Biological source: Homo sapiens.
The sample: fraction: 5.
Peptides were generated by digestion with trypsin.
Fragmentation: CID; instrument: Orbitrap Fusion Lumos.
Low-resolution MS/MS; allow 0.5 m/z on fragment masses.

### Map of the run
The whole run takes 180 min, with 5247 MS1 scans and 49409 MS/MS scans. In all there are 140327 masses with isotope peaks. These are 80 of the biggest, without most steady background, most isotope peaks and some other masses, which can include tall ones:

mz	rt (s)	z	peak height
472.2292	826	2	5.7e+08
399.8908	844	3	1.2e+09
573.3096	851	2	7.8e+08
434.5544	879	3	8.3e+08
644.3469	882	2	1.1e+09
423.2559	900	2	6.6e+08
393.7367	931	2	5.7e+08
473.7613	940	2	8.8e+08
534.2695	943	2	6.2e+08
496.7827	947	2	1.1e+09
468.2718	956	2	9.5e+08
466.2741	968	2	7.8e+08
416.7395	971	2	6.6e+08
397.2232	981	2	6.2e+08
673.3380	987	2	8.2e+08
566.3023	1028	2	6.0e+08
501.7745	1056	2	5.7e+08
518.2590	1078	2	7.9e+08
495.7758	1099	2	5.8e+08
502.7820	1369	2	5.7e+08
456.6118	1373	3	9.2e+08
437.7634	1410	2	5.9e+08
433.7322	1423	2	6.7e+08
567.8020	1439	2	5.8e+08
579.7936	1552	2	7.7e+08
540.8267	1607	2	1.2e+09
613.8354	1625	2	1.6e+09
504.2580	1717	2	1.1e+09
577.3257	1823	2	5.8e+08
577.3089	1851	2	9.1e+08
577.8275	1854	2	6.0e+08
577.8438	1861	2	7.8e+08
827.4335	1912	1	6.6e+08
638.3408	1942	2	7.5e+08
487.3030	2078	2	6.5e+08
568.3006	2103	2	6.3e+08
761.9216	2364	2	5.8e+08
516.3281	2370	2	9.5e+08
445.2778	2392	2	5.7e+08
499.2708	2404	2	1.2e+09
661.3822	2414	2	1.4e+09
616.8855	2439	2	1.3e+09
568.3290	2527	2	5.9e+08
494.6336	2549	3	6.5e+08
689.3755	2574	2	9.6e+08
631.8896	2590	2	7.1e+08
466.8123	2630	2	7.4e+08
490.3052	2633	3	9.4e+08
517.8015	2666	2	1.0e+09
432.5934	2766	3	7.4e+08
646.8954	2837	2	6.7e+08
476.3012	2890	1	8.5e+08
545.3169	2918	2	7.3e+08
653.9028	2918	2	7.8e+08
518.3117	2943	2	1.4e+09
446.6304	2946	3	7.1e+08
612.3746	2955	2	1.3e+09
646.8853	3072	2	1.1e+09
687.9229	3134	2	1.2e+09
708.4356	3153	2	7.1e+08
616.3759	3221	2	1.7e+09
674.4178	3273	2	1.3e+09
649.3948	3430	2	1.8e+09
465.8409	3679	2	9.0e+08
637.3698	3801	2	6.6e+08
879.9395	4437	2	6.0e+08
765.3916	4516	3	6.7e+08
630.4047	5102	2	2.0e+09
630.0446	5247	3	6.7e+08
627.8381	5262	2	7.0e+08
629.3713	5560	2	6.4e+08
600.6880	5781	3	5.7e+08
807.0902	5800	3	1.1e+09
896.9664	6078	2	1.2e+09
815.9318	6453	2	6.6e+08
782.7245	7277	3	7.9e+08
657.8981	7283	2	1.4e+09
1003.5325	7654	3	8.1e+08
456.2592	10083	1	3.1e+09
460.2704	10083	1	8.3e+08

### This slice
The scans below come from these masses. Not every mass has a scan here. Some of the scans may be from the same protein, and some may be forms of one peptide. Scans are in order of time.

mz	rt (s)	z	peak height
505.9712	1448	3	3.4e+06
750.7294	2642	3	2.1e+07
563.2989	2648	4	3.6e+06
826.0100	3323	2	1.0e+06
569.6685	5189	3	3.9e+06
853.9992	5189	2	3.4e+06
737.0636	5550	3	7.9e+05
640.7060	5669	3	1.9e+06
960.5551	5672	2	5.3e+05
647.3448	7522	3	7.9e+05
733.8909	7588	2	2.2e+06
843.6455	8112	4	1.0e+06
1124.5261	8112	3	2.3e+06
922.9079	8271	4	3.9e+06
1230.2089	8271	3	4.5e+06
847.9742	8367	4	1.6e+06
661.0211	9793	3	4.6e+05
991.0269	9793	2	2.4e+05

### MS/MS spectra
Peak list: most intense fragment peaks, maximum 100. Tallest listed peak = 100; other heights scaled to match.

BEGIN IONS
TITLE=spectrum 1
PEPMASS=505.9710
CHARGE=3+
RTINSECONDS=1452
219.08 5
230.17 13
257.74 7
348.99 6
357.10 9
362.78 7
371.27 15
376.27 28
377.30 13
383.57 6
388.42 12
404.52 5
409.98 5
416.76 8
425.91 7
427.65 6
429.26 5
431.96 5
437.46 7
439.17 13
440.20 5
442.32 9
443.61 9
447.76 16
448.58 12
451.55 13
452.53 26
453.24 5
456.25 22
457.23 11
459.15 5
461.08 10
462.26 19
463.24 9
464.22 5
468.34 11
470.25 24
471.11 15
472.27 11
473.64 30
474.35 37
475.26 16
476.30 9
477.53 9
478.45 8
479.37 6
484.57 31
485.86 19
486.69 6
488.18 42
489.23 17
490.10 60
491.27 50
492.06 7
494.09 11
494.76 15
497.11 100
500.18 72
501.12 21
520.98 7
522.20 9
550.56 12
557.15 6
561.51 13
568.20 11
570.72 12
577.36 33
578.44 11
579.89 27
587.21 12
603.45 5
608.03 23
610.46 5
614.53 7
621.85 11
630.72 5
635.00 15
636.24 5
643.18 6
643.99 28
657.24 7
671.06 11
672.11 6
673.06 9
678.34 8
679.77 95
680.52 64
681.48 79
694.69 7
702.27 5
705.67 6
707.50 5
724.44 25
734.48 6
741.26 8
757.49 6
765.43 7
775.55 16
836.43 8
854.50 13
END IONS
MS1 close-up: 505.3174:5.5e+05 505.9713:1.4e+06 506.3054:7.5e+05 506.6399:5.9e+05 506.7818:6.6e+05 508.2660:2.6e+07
Top candidate: (tmt)-QRLNPTSNK(tmt)
Assignment confidence: secure
Assigned peaks: 371.27: b4 2+; 376.27: y1; 388.42: y5 2+; 470.25: b6 2+; 490.10: y2; 500.18: p-H2O 3+; 577.36: y3; 578.44: y3 isotope; 579.89: y8 2+; 678.34: y4; 775.55: y5

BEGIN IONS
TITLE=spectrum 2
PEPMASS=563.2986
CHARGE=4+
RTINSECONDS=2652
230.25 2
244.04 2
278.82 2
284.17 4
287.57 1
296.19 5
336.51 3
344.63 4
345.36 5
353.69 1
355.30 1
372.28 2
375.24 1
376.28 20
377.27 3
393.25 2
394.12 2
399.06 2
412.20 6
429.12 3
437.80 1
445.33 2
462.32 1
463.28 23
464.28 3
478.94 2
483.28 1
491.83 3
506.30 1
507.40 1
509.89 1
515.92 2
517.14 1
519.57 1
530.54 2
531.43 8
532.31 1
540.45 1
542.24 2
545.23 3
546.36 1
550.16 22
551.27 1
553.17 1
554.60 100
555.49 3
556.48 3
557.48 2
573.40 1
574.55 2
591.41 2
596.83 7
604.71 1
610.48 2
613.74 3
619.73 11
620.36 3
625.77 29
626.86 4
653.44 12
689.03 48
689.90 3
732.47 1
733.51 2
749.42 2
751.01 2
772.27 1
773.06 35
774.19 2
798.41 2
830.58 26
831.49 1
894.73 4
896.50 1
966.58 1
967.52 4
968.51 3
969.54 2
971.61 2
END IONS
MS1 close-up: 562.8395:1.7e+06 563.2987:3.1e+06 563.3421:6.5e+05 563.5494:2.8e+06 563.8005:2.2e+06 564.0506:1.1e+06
Top candidate: (tmt)-EVPQDQHLEAPADQSK(tmt)
Assignment confidence: secure
Assigned peaks: 296.19: y3 2+; 376.28: y1; 377.27: y1 isotope; 463.28: y2; 464.28: y2 isotope; 591.41: y3; 653.44: b9 2+; 689.03: b10 2+; 773.06: b12 2+; 830.58: b13 2+; 894.73: b14 2+

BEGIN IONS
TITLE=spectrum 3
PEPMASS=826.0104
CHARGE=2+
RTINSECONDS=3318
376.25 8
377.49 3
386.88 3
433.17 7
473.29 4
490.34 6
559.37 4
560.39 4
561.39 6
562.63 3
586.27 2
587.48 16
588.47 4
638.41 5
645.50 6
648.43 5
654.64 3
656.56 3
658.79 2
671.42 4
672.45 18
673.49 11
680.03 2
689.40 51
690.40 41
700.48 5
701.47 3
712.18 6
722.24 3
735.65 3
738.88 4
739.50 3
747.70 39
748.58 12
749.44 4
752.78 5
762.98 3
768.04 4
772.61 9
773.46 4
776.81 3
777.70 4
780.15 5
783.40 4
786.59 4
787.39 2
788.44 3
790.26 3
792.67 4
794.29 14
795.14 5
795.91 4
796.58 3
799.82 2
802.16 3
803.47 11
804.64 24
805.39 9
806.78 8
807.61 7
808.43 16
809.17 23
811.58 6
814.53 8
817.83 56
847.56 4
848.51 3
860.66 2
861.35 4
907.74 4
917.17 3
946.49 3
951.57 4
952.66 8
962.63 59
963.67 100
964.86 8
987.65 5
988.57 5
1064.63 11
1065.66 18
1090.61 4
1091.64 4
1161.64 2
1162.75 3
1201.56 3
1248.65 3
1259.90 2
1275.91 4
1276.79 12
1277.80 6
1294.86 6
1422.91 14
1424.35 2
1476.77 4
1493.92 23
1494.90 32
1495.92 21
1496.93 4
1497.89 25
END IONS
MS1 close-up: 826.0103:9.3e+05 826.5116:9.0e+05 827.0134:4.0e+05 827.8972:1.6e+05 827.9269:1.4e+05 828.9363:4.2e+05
Top candidate: (tmt)-K(tmt)LFDQANK(tmt)
Assignment confidence: secure
Assigned peaks: 376.25: y1; 473.29: y2-NH3; 490.34: y2; 559.37: a1; 561.39: y3; 587.48: b1; 588.47: b1 isotope; 671.42: y4-H2O; 672.45: a2 or y4-NH3; 689.40: y4; 700.48: b2; 804.64: y5; 817.83: p-NH3 2+; 847.56: b3; 848.51: b3 isotope; 951.57: y6; 962.63: b4; 1064.63: y7; 1090.61: b5; 1161.64: b6; 1275.91: b7

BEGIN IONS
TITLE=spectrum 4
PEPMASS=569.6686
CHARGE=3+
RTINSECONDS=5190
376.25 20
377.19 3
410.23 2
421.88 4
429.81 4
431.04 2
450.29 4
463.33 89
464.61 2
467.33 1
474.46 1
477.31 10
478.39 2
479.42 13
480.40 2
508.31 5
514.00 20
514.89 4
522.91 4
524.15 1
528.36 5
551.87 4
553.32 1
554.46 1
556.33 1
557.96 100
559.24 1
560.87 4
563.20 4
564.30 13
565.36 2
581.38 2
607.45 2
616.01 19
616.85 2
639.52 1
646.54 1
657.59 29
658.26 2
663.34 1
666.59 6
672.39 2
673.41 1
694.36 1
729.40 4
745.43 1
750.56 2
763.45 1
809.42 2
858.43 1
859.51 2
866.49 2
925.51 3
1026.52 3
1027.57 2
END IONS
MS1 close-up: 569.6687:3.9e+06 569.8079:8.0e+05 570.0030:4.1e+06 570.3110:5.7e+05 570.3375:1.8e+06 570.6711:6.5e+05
Top candidate: (tmt)-EDLTAVVSVSTK(tmt)
Assignment confidence: probable
Assigned peaks: 376.25: y1; 377.19: y1 isotope; 429.81: b6 2+; 477.31: y2; 478.39: y2 isotope; 479.42: b7 2+; 514.00: b8-H2O 2+; 522.91: b8 2+; 560.87: y9 2+; 564.30: y3; 565.36: y3 isotope; 616.01: b10 2+; 657.59: b11-H2O 2+; 750.56: y5; 1026.52: b8-H2O; 1027.57: b8-H2O isotope

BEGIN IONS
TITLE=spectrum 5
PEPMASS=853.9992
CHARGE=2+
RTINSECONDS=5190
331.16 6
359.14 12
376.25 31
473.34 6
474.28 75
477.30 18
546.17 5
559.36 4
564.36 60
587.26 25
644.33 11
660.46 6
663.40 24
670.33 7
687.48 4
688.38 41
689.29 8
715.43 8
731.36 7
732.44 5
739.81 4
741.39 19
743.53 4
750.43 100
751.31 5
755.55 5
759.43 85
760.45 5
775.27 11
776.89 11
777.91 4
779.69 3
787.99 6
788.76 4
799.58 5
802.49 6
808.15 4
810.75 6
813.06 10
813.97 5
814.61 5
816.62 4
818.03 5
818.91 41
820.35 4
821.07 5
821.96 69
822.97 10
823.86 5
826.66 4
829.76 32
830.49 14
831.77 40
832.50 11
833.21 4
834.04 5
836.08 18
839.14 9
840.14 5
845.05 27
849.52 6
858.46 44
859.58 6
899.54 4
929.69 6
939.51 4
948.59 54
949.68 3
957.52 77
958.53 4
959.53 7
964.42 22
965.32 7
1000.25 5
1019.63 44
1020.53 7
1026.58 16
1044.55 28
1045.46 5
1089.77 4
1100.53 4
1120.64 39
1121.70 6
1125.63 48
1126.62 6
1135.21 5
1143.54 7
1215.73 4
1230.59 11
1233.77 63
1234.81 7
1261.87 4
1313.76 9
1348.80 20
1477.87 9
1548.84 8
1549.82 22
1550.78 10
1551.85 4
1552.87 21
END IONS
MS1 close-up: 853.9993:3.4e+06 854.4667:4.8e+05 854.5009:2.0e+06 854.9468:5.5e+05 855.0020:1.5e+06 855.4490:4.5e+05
Same neutral mass as scan 4, at another charge and at about the same time. Recurring here: scan 4's y1, y2, y3 and y5.
Top candidate: (tmt)-EDLTAVVSVSTK(tmt)
Assignment confidence: secure
Assigned peaks: 331.16: a1; 359.14: b1; 376.25: y1; 474.28: b2; 477.30: y2; 559.36: a3; 564.36: y3; 587.26: b3; 660.46: a4; 663.40: y4; 670.33: b4-H2O; 688.38: b4; 689.29: b4 isotope; 731.36: a5; 741.39: b5-H2O; 750.43: y5; 751.31: y5 isotope; 759.43: b5; 760.45: b5 isotope; 830.49: a6; 832.50: y6-NH3; 845.05: p-H2O 2+; 849.52: y6; 858.46: b6; 859.58: b6 isotope; 939.51: b7-H2O; 948.59: y7; 949.68: y7 isotope; 957.52: b7; 958.53: b7 isotope; 1019.63: y8; 1020.53: y8 isotope; 1026.58: b8-H2O; 1044.55: b8; 1045.46: b8 isotope; 1120.64: y9; 1121.70: y9 isotope; 1125.63: b9-H2O; 1126.62: b9-H2O isotope; 1143.54: b9; 1215.73: y10-H2O; 1230.59: b10; 1233.77: y10; 1234.81: y10 isotope; 1313.76: b11-H2O; 1348.80: y11

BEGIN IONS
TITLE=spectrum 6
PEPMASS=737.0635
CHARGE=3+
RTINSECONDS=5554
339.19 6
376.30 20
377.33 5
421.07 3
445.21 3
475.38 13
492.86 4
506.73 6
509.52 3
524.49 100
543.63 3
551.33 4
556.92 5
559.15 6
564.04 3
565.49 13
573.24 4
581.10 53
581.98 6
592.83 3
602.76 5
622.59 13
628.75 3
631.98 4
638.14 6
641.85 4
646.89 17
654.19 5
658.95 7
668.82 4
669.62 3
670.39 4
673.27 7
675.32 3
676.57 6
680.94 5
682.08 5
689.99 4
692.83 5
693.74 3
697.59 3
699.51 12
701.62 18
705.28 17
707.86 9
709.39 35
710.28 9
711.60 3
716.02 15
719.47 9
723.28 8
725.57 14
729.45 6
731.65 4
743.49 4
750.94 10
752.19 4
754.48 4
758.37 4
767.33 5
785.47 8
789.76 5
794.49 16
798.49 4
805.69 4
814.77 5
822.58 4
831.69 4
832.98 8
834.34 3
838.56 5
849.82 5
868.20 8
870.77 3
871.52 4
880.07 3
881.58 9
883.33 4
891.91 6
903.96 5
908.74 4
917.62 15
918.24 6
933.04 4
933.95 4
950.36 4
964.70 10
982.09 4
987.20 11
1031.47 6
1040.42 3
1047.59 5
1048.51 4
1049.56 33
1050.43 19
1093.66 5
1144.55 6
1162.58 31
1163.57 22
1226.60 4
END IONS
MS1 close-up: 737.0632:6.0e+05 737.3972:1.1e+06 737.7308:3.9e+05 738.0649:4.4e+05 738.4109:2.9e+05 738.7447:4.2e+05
Top candidate: TSGVVTSC(cam)TGVLPQLSM(ox)VK(tmt)
Assignment confidence: secure
Assigned peaks: 376.30: y1; 377.33: y1 isotope; 475.38: y2; 524.49: y7 2+; 581.10: y8 2+; 658.95: y10 2+; 709.39: y4; 710.28: y4 isotope; 750.94: b15 2+; 794.49: b16 2+; 822.58: y5; 832.98: y13 2+; 868.20: b17 2+; 917.62: b18 2+; 933.04: y15 2+; 950.36: b10; 1047.59: y7; 1049.56: b11; 1050.43: b11 isotope; 1162.58: b12; 1163.57: b12 isotope

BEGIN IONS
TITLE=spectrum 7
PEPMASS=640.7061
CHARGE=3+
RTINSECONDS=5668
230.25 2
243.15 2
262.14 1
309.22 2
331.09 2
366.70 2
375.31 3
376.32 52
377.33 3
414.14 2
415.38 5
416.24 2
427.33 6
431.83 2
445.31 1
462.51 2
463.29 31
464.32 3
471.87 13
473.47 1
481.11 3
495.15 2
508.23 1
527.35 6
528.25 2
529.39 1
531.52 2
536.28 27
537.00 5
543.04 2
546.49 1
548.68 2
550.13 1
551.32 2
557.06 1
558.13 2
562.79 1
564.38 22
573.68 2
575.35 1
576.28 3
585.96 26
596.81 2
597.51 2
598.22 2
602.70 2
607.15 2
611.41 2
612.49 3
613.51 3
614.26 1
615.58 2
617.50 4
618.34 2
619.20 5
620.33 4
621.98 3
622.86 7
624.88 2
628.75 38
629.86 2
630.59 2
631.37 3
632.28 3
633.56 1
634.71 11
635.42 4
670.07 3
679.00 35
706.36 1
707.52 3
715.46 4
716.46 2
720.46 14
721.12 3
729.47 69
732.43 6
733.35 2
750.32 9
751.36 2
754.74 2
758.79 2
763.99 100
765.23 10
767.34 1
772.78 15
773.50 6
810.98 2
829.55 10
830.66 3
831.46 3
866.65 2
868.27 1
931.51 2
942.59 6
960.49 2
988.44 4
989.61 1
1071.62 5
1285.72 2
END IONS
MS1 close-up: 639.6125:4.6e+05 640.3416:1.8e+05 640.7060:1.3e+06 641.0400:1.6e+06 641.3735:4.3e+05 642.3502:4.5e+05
Top candidate: (tmt)-GTQSLLLEVDATSK(tmt)
Assignment confidence: secure
Assigned peaks: 376.32: y1; 377.33: y1 isotope; 463.29: y2; 464.32: y2 isotope; 471.87: b7 2+; 527.35: b8-H2O 2+; 536.28: b8 2+; 564.38: y3; 585.96: b9 2+; 635.42: y4; 679.00: b11 2+; 720.46: b12-H2O 2+; 729.47: b12 2+; 732.43: y5-H2O; 733.35: y5-H2O isotope; 750.32: y5; 751.36: y5 isotope; 763.99: b13-H2O 2+; 772.78: b13 2+; 829.55: b6; 830.66: b6 isotope; 831.46: y6-H2O; 942.59: b7; 960.49: y7-H2O; 1071.62: b8; 1285.72: b10

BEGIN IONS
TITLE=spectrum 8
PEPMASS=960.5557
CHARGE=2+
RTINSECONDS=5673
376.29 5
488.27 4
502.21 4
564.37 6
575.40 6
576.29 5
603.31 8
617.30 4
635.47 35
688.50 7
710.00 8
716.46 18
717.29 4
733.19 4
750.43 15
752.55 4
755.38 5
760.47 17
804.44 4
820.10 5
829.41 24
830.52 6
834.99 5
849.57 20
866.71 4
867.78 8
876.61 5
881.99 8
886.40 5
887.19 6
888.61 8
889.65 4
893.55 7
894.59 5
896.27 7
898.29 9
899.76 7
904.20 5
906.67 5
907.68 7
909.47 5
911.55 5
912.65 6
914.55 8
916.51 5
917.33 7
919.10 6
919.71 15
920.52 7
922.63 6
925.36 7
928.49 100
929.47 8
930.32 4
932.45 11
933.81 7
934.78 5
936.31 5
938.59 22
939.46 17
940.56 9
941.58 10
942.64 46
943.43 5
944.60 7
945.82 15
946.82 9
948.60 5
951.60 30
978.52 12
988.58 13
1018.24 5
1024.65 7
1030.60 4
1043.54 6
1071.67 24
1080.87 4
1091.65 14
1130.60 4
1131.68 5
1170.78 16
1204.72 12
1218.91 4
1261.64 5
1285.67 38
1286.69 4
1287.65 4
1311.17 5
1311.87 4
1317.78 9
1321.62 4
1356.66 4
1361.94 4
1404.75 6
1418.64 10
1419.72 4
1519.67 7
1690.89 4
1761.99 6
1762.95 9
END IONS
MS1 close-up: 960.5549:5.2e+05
The same neutral mass as scan 7, at another charge and at about the same time. Shared peaks include scan 7's b6, b7, b8, b10, y1, y3, y4 and y5.
Top candidate: (tmt)-GTQSLLLEVDATSK(tmt)
Assignment confidence: secure
Assigned peaks: 376.29: y1; 488.27: a3; 564.37: y3; 575.40: a4; 603.31: b4; 635.47: y4; 688.50: a5; 716.46: b5; 717.29: b5 isotope; 750.43: y5; 829.41: b6; 830.52: b6 isotope; 849.57: y6; 942.64: b7; 951.60: p-H2O 2+; 978.52: y7; 1071.67: b8; 1091.65: y8; 1170.78: b9; 1204.72: y9; 1285.67: b10; 1286.69: b10 isotope; 1317.78: y10; 1404.75: y11

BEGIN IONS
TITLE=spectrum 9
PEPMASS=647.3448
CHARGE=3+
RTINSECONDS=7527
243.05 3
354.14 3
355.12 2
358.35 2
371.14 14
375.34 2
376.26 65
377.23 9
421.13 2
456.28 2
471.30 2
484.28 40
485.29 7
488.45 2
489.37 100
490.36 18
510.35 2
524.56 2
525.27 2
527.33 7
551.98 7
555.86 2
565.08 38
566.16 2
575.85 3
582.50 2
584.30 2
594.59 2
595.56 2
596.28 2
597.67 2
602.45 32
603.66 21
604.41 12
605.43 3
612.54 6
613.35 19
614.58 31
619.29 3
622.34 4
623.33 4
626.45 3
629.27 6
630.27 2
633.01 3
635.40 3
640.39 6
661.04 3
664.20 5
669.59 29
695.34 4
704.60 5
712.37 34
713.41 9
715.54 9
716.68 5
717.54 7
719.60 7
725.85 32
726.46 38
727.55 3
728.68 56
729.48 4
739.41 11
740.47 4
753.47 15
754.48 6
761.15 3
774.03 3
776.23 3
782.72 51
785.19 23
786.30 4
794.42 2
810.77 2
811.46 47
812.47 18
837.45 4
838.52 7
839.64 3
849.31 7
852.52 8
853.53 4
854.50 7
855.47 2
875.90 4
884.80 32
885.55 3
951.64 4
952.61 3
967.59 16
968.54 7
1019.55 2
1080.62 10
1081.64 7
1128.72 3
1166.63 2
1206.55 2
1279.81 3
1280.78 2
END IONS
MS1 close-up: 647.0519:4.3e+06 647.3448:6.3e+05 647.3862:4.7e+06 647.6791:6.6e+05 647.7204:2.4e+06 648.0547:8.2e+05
Top candidate: (tmt)-FINMNGLMADPMK(tmt)
Assignment confidence: probable
Assigned peaks: 376.26: y1; 489.37: y2-H2O; 510.35: b7 2+; 575.85: b8 2+; 602.45: b9-H2O 2+; 719.60: y4; 725.85: y11 2+; 782.72: y12 2+; 1019.55: b7

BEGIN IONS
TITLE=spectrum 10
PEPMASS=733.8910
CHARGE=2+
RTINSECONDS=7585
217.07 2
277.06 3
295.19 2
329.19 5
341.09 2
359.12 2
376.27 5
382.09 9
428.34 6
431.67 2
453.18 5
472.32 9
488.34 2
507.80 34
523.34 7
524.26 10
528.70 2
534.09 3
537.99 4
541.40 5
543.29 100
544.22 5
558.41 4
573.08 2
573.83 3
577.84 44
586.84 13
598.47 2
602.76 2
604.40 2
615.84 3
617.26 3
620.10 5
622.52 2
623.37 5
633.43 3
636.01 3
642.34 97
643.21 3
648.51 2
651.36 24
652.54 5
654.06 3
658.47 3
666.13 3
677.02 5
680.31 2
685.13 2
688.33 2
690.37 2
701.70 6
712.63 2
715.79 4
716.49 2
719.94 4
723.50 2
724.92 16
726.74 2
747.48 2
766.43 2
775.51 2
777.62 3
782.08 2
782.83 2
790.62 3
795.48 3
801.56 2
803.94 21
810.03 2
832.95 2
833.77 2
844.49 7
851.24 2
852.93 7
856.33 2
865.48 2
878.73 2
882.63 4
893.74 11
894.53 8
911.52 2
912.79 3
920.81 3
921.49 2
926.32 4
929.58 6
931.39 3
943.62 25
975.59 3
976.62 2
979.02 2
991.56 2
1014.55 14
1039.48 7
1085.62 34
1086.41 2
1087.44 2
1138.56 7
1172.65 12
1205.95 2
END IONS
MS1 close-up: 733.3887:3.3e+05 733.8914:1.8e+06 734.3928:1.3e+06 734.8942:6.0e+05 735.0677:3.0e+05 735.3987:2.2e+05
Top candidate: (tmt)-VVIGMDVAASEF
Assignment confidence: secure
Assigned peaks: 295.19: y2; 329.19: b1; 382.09: y3; 428.34: b2; 453.18: y4; 523.34: b3-H2O; 524.26: y5; 541.40: b3; 598.47: b4; 623.37: y6; 724.92: p-H2O 2+; 844.49: b6; 926.32: y9; 943.62: b7; 1014.55: b8; 1039.48: y10; 1085.62: b9; 1138.56: y11; 1172.65: b10

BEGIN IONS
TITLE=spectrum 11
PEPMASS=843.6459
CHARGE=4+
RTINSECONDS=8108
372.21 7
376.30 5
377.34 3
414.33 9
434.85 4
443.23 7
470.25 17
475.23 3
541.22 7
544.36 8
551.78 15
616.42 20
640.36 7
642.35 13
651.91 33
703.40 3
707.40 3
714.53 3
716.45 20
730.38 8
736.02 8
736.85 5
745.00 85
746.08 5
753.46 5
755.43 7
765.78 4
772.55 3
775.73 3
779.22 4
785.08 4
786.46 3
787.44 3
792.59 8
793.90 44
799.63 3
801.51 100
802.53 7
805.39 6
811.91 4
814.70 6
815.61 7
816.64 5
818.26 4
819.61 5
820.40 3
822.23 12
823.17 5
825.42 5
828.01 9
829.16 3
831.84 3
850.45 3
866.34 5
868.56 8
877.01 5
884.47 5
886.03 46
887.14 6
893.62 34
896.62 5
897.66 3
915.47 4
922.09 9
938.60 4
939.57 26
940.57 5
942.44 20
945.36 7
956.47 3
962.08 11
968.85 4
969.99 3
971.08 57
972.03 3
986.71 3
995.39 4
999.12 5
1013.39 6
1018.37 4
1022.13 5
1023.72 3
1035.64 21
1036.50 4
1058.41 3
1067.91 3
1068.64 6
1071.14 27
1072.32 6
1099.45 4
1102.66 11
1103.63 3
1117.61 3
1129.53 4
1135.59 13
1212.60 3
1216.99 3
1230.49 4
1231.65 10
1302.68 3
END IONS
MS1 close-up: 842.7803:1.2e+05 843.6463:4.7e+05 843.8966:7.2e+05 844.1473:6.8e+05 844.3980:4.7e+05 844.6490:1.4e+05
Top candidate: (tmt)-AIPELDAYEAEGLALDDEDVEELTAS(ph)QR
Assignment confidence: secure
Assigned peaks: 372.21: y3-H3PO4; 414.33: b2; 470.25: y3; 541.22: y4; 544.36: y5-H3PO4; 616.42: b9 2+; 640.36: b4; 642.35: y5; 651.91: b10 2+; 716.45: b11 2+; 745.00: y13-H3PO4 2+ or b12 2+; 753.46: b5; 755.43: y6; 786.46: y7-H3PO4; 793.90: y13 2+; 801.51: y14-H3PO4 2+ or b13 2+; 828.01: b14-H2O 2+; 868.56: b6; 884.47: y7; 886.03: y15 2+; 893.62: b15 2+; 915.47: y8-H3PO4; 922.09: y17-H3PO4 2+; 939.57: b7; 940.57: b7 isotope; 942.44: y16 2+; 962.08: y17-H2O 2+; 971.08: y17 2+; 1013.39: y8; 1035.64: y18 2+; 1071.14: y19 2+; 1102.66: b8; 1103.63: b8 isotope; 1129.53: y10-H3PO4; 1135.59: y20 2+; 1231.65: b9; 1302.68: b10

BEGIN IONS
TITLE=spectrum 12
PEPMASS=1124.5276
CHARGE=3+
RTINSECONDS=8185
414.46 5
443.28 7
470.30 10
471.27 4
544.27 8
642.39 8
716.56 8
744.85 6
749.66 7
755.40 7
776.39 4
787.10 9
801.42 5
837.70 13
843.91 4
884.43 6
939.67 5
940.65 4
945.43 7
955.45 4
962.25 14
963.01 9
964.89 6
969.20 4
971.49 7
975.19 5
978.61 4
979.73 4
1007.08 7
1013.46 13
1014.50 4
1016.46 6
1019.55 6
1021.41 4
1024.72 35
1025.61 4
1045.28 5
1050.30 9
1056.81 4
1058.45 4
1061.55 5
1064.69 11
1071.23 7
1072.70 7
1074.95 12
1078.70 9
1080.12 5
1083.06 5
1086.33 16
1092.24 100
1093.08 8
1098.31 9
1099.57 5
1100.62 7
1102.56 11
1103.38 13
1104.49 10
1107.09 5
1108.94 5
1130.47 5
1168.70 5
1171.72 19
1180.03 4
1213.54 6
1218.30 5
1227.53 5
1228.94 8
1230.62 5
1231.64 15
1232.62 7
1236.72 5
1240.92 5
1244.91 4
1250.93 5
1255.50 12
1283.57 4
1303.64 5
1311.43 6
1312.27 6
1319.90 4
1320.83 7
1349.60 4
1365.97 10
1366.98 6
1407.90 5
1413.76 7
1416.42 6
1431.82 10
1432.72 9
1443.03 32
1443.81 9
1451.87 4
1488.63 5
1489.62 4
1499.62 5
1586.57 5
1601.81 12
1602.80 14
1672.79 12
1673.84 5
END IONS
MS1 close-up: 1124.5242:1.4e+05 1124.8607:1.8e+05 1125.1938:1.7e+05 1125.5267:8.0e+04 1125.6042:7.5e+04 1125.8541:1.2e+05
Same neutral mass as scan 11, at another charge. Shared peaks include that scan's b7, b8, b9, y5, y6, y7 and y8.
Top candidate: (tmt)-AIPELDAYEAEGLALDDEDVEELTAS(ph)QR
Assignment confidence: probable
Other contenders: (tmt)-AIPELDAYEAEGLALDDEDVEELT(ph)ASQR - outside chance
Assigned peaks, taking the likeliest candidate: 443.28: y4-H3PO4; 470.30: y3 or b7 2+; 544.27: y5-H3PO4; 642.39: y5; 755.40: y6; 884.43: y7; 939.67: b7; 940.65: b7 isotope; 1013.46: y8; 1092.24: p-H3PO4 3+; 1102.56: b8; 1180.03: b20 2+; 1227.53: y10; 1231.64: b9; 1232.62: b9 isotope; 1365.97: b23 2+; 1431.82: b11; 1432.72: b11 isotope; 1443.03: b25-H2O 2+; 1488.63: y13-H3PO4; 1489.62: y13-H3PO4 isotope; 1586.57: y13; 1601.81: b13; 1602.80: b13 isotope; 1672.79: b14 or y15-H3PO4

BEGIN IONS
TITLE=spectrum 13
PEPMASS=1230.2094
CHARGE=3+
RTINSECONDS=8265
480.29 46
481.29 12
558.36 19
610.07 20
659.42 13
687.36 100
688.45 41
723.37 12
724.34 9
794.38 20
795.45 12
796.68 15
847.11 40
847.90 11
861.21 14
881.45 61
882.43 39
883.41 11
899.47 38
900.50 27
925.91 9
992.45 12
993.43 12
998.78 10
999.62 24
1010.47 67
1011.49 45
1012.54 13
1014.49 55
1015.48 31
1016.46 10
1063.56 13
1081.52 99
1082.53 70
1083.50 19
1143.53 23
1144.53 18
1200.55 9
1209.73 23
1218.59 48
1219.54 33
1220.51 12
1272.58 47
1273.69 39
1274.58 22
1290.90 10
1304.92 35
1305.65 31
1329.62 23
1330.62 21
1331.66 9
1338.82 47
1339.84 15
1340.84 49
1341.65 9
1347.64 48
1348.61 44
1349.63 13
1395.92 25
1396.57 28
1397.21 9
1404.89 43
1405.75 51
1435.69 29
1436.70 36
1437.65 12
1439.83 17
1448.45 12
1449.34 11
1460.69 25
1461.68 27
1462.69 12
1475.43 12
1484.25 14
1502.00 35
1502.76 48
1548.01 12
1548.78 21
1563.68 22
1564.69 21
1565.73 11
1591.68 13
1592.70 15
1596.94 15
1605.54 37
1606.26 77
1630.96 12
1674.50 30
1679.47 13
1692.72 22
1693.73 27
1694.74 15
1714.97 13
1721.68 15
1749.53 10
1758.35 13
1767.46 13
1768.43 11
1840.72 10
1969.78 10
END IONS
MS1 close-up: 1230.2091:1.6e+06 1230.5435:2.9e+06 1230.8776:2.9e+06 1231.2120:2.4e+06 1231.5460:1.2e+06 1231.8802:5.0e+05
Top candidate: (tmt)-LSGAEPDDEEYQEFEEMLEHAESAQDFASR
Assignment confidence: secure
Assigned peaks: 480.29: y4; 481.29: y4 isotope; 558.36: b4; 659.42: a5; 687.36: b5; 688.45: b5 isotope; 723.37: y6; 794.38: y7; 795.45: y7 isotope; 861.21: y15 2+; 881.45: y8; 882.43: y8 isotope; 899.47: b7; 900.50: b7 isotope; 992.45: y9-H2O; 1010.47: y9; 1011.49: y9 isotope; 1014.49: b8; 1015.48: b8 isotope; 1063.56: y18 2+ or y10-H2O; 1081.52: y10; 1082.53: y10 isotope; 1143.53: b9; 1144.53: b9 isotope; 1218.59: y11; 1219.54: y11 isotope; 1272.58: b10; 1304.92: b20 2+; 1347.64: y12; 1348.61: y12 isotope; 1404.89: b22 2+; 1435.69: b11; 1448.45: b23 2+; 1460.69: y13; 1461.68: y13 isotope; 1502.00: y25 2+; 1548.01: b25 2+; 1563.68: b12; 1564.69: b12 isotope; 1591.68: y14; 1592.70: y27-H2O 2+; 1605.54: b26 2+; 1692.72: b13; 1693.73: b13 isotope

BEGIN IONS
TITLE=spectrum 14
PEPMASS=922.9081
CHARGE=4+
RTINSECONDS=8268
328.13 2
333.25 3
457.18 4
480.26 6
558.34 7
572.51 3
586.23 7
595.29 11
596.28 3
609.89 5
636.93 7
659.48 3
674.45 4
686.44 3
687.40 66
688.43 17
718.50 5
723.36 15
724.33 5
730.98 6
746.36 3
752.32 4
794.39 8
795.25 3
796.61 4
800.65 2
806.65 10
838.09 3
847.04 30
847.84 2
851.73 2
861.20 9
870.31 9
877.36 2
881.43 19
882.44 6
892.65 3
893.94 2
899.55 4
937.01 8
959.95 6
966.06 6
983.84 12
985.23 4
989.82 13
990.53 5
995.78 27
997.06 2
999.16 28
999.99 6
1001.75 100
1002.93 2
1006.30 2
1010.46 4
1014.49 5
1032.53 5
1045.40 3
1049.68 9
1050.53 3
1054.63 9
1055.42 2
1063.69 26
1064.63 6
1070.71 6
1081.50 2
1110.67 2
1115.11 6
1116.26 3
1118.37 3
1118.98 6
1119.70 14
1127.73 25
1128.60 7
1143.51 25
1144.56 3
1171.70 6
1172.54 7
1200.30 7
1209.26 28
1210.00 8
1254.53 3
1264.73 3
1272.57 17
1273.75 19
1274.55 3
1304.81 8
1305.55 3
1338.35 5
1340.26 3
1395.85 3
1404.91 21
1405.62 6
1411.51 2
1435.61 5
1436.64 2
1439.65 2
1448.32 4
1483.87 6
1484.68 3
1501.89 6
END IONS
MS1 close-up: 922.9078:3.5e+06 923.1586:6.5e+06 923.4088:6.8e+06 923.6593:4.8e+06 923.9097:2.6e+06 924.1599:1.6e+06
Same neutral mass as scan 13, at another charge and at about the same time. Recurring here: that scan's b23 2+, y4, y6, y7, y8, y9, y10 and y15 2+.
Top candidate: (tmt)-LSGAEPDDEEYQEFEEMLEHAESAQDFASR
Assignment confidence: secure
Assigned peaks: 333.25: y3; 480.26: y4; 558.34: b4; 595.29: y5; 596.28: y5 isotope; 687.40: b5; 688.43: b5 isotope; 723.36: y6; 724.33: y6 isotope; 794.39: y7; 795.25: y7 isotope; 806.65: y20 3+; 847.04: b13 2+; 861.20: y15 2+; 881.43: y8; 882.44: y8 isotope; 899.55: b7; 999.16: y17 2+; 1001.75: y25 3+; 1010.46: y9; 1014.49: b8; 1049.68: b16 2+; 1054.63: y18-H2O 2+; 1063.69: y18 2+; 1081.50: y10; 1127.73: y19 2+; 1143.51: b9; 1144.56: b9 isotope; 1209.26: y20 2+; 1254.53: b10-H2O; 1272.57: b10; 1273.75: y21 2+; 1340.26: b21 2+; 1404.91: b22 2+; 1435.61: b11; 1436.64: b11 isotope; 1448.32: b23 2+

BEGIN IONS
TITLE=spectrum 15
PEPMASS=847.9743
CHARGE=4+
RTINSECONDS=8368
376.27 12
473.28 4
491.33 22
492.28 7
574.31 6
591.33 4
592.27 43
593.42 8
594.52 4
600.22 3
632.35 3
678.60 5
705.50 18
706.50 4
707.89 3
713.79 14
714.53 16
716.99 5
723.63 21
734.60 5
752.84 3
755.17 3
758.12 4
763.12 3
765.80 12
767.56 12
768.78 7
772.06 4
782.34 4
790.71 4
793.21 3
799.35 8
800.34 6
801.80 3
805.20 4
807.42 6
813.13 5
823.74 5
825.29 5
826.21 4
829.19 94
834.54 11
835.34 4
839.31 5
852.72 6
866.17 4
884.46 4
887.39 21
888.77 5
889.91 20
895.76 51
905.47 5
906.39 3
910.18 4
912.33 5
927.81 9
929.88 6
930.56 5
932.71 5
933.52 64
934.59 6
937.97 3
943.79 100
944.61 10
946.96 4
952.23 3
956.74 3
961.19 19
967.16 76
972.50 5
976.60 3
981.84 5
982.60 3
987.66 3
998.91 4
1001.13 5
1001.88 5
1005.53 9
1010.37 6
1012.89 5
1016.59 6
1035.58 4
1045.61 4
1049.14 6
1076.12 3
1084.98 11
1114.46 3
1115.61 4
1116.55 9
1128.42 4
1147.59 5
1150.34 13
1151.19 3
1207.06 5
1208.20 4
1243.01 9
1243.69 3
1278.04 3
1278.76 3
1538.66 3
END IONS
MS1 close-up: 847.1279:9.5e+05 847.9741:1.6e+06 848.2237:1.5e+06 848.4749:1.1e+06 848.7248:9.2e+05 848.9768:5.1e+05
Top candidate: (tmt)-DAVLLVFANK(tmt)QDLPNAMNAAEITDK(tmt)
Assignment confidence: secure
Assigned peaks: 376.27: y1; 473.28: y2-H2O; 491.33: y2; 492.28: y2 isotope; 574.31: y3-H2O; 592.27: y3; 593.42: y3 isotope; 705.50: y4; 706.50: y4 isotope; 765.80: b10 2+; 834.54: y5; 835.34: y5 isotope; 887.39: b12 2+ or y6-H2O; 905.47: y6; 906.39: y6 isotope; 930.56: y15 2+; 943.79: b13 2+; 976.60: y7; 987.66: b7; 1049.14: b15 2+; 1084.98: b16 2+; 1150.34: b17 2+; 1243.01: b19 2+

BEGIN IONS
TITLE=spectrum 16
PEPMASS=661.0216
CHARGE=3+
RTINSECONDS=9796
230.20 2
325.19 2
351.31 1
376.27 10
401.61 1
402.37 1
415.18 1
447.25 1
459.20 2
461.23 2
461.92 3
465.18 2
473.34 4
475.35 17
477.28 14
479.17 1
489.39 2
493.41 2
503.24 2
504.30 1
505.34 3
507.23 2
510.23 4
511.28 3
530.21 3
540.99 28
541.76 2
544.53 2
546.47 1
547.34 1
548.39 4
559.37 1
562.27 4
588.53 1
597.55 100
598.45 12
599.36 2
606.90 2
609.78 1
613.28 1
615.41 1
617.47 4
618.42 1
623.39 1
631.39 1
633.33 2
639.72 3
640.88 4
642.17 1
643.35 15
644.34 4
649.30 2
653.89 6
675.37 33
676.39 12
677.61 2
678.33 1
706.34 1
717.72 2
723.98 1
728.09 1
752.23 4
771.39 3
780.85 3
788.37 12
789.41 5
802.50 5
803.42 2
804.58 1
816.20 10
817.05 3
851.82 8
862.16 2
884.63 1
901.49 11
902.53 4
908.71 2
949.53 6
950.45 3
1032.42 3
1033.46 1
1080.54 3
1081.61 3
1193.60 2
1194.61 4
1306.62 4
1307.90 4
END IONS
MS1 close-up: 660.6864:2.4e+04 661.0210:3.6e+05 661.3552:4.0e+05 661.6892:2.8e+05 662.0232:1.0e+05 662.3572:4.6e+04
Top candidate: (tmt)-LAMQEFMILPVGAANF
Assignment confidence: probable
Assigned peaks: 475.35: b6 2+; 540.99: b7 2+; 597.55: b8 2+; 653.89: b9 2+; 675.37: y7; 676.39: y7 isotope; 788.37: y8; 789.41: y8 isotope; 802.50: b5; 803.42: b5 isotope; 816.20: b13 2+; 851.82: b14 2+; 901.49: y9; 902.53: y9 isotope; 908.71: b15 2+; 949.53: b6; 950.45: b6 isotope; 1080.54: b7; 1193.60: b8; 1306.62: b9

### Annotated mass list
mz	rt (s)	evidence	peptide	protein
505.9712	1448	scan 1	(tmt)-QRLNPTSNK(tmt)	TJP2
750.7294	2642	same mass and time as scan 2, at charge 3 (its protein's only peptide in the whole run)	(tmt)-EVPQDQHLEAPADQSK(tmt)	MRPS23 (rests on one peptide)
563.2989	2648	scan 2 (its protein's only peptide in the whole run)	(tmt)-EVPQDQHLEAPADQSK(tmt)	MRPS23 (rests on one peptide)
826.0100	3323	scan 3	(tmt)-K(tmt)LFDQANK(tmt)	TJP2
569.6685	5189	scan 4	(tmt)-EDLTAVVSVSTK(tmt)	TJP2
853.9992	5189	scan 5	(tmt)-EDLTAVVSVSTK(tmt)	TJP2
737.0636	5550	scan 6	TSGVVTSC(cam)TGVLPQLSM(ox)VK(tmt)	MCM2
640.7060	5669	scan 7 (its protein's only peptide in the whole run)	(tmt)-GTQSLLLEVDATSK(tmt)	TASOR (rests on one peptide)
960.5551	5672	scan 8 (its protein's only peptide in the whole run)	(tmt)-GTQSLLLEVDATSK(tmt)	TASOR (rests on one peptide)
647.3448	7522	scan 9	(tmt)-FINMNGLMADPMK(tmt)	NCOR2
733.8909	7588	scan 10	(tmt)-VVIGMDVAASEF	ENO1 (or a close relative)
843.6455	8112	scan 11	(tmt)-AIPELDAYEAEGLALDDEDVEELTAS(ph)QR	MCM2
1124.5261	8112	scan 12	(tmt)-AIPELDAYEAEGLALDDEDVEELTAS(ph)QR (site uncertain)	MCM2
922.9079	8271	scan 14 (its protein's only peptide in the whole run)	(tmt)-LSGAEPDDEEYQEFEEMLEHAESAQDFASR	VMP1 (rests on one peptide)
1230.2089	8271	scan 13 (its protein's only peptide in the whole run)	(tmt)-LSGAEPDDEEYQEFEEMLEHAESAQDFASR	VMP1 (rests on one peptide)
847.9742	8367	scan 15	(tmt)-DAVLLVFANK(tmt)QDLPNAMNAAEITDK(tmt)	ARF1 (or a close relative)
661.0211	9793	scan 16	(tmt)-LAMQEFMILPVGAANF	ENO1
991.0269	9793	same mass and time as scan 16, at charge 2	(tmt)-LAMQEFMILPVGAANF	ENO1

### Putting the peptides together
- Scans 1, 3, 4 and 5: 3 peptides of Tight junction protein 2 (TJP2, Q9UDY2). These scans cover residues 704-715, 826-834 and 838-845 of its 1190 residues.
- Scans 6, 11 and 12: 2 peptides of DNA replication licensing factor MCM2 (MCM2, P49736). These scans cover residues 83-110 and 308-326 of its 904 residues.
- Scans 10 and 16: 2 peptides of Alpha-enolase (ENO1, P06733). These scans cover residues 163-178 and 240-251 of its 434 residues. 1 of the peptides could also come from a close relative.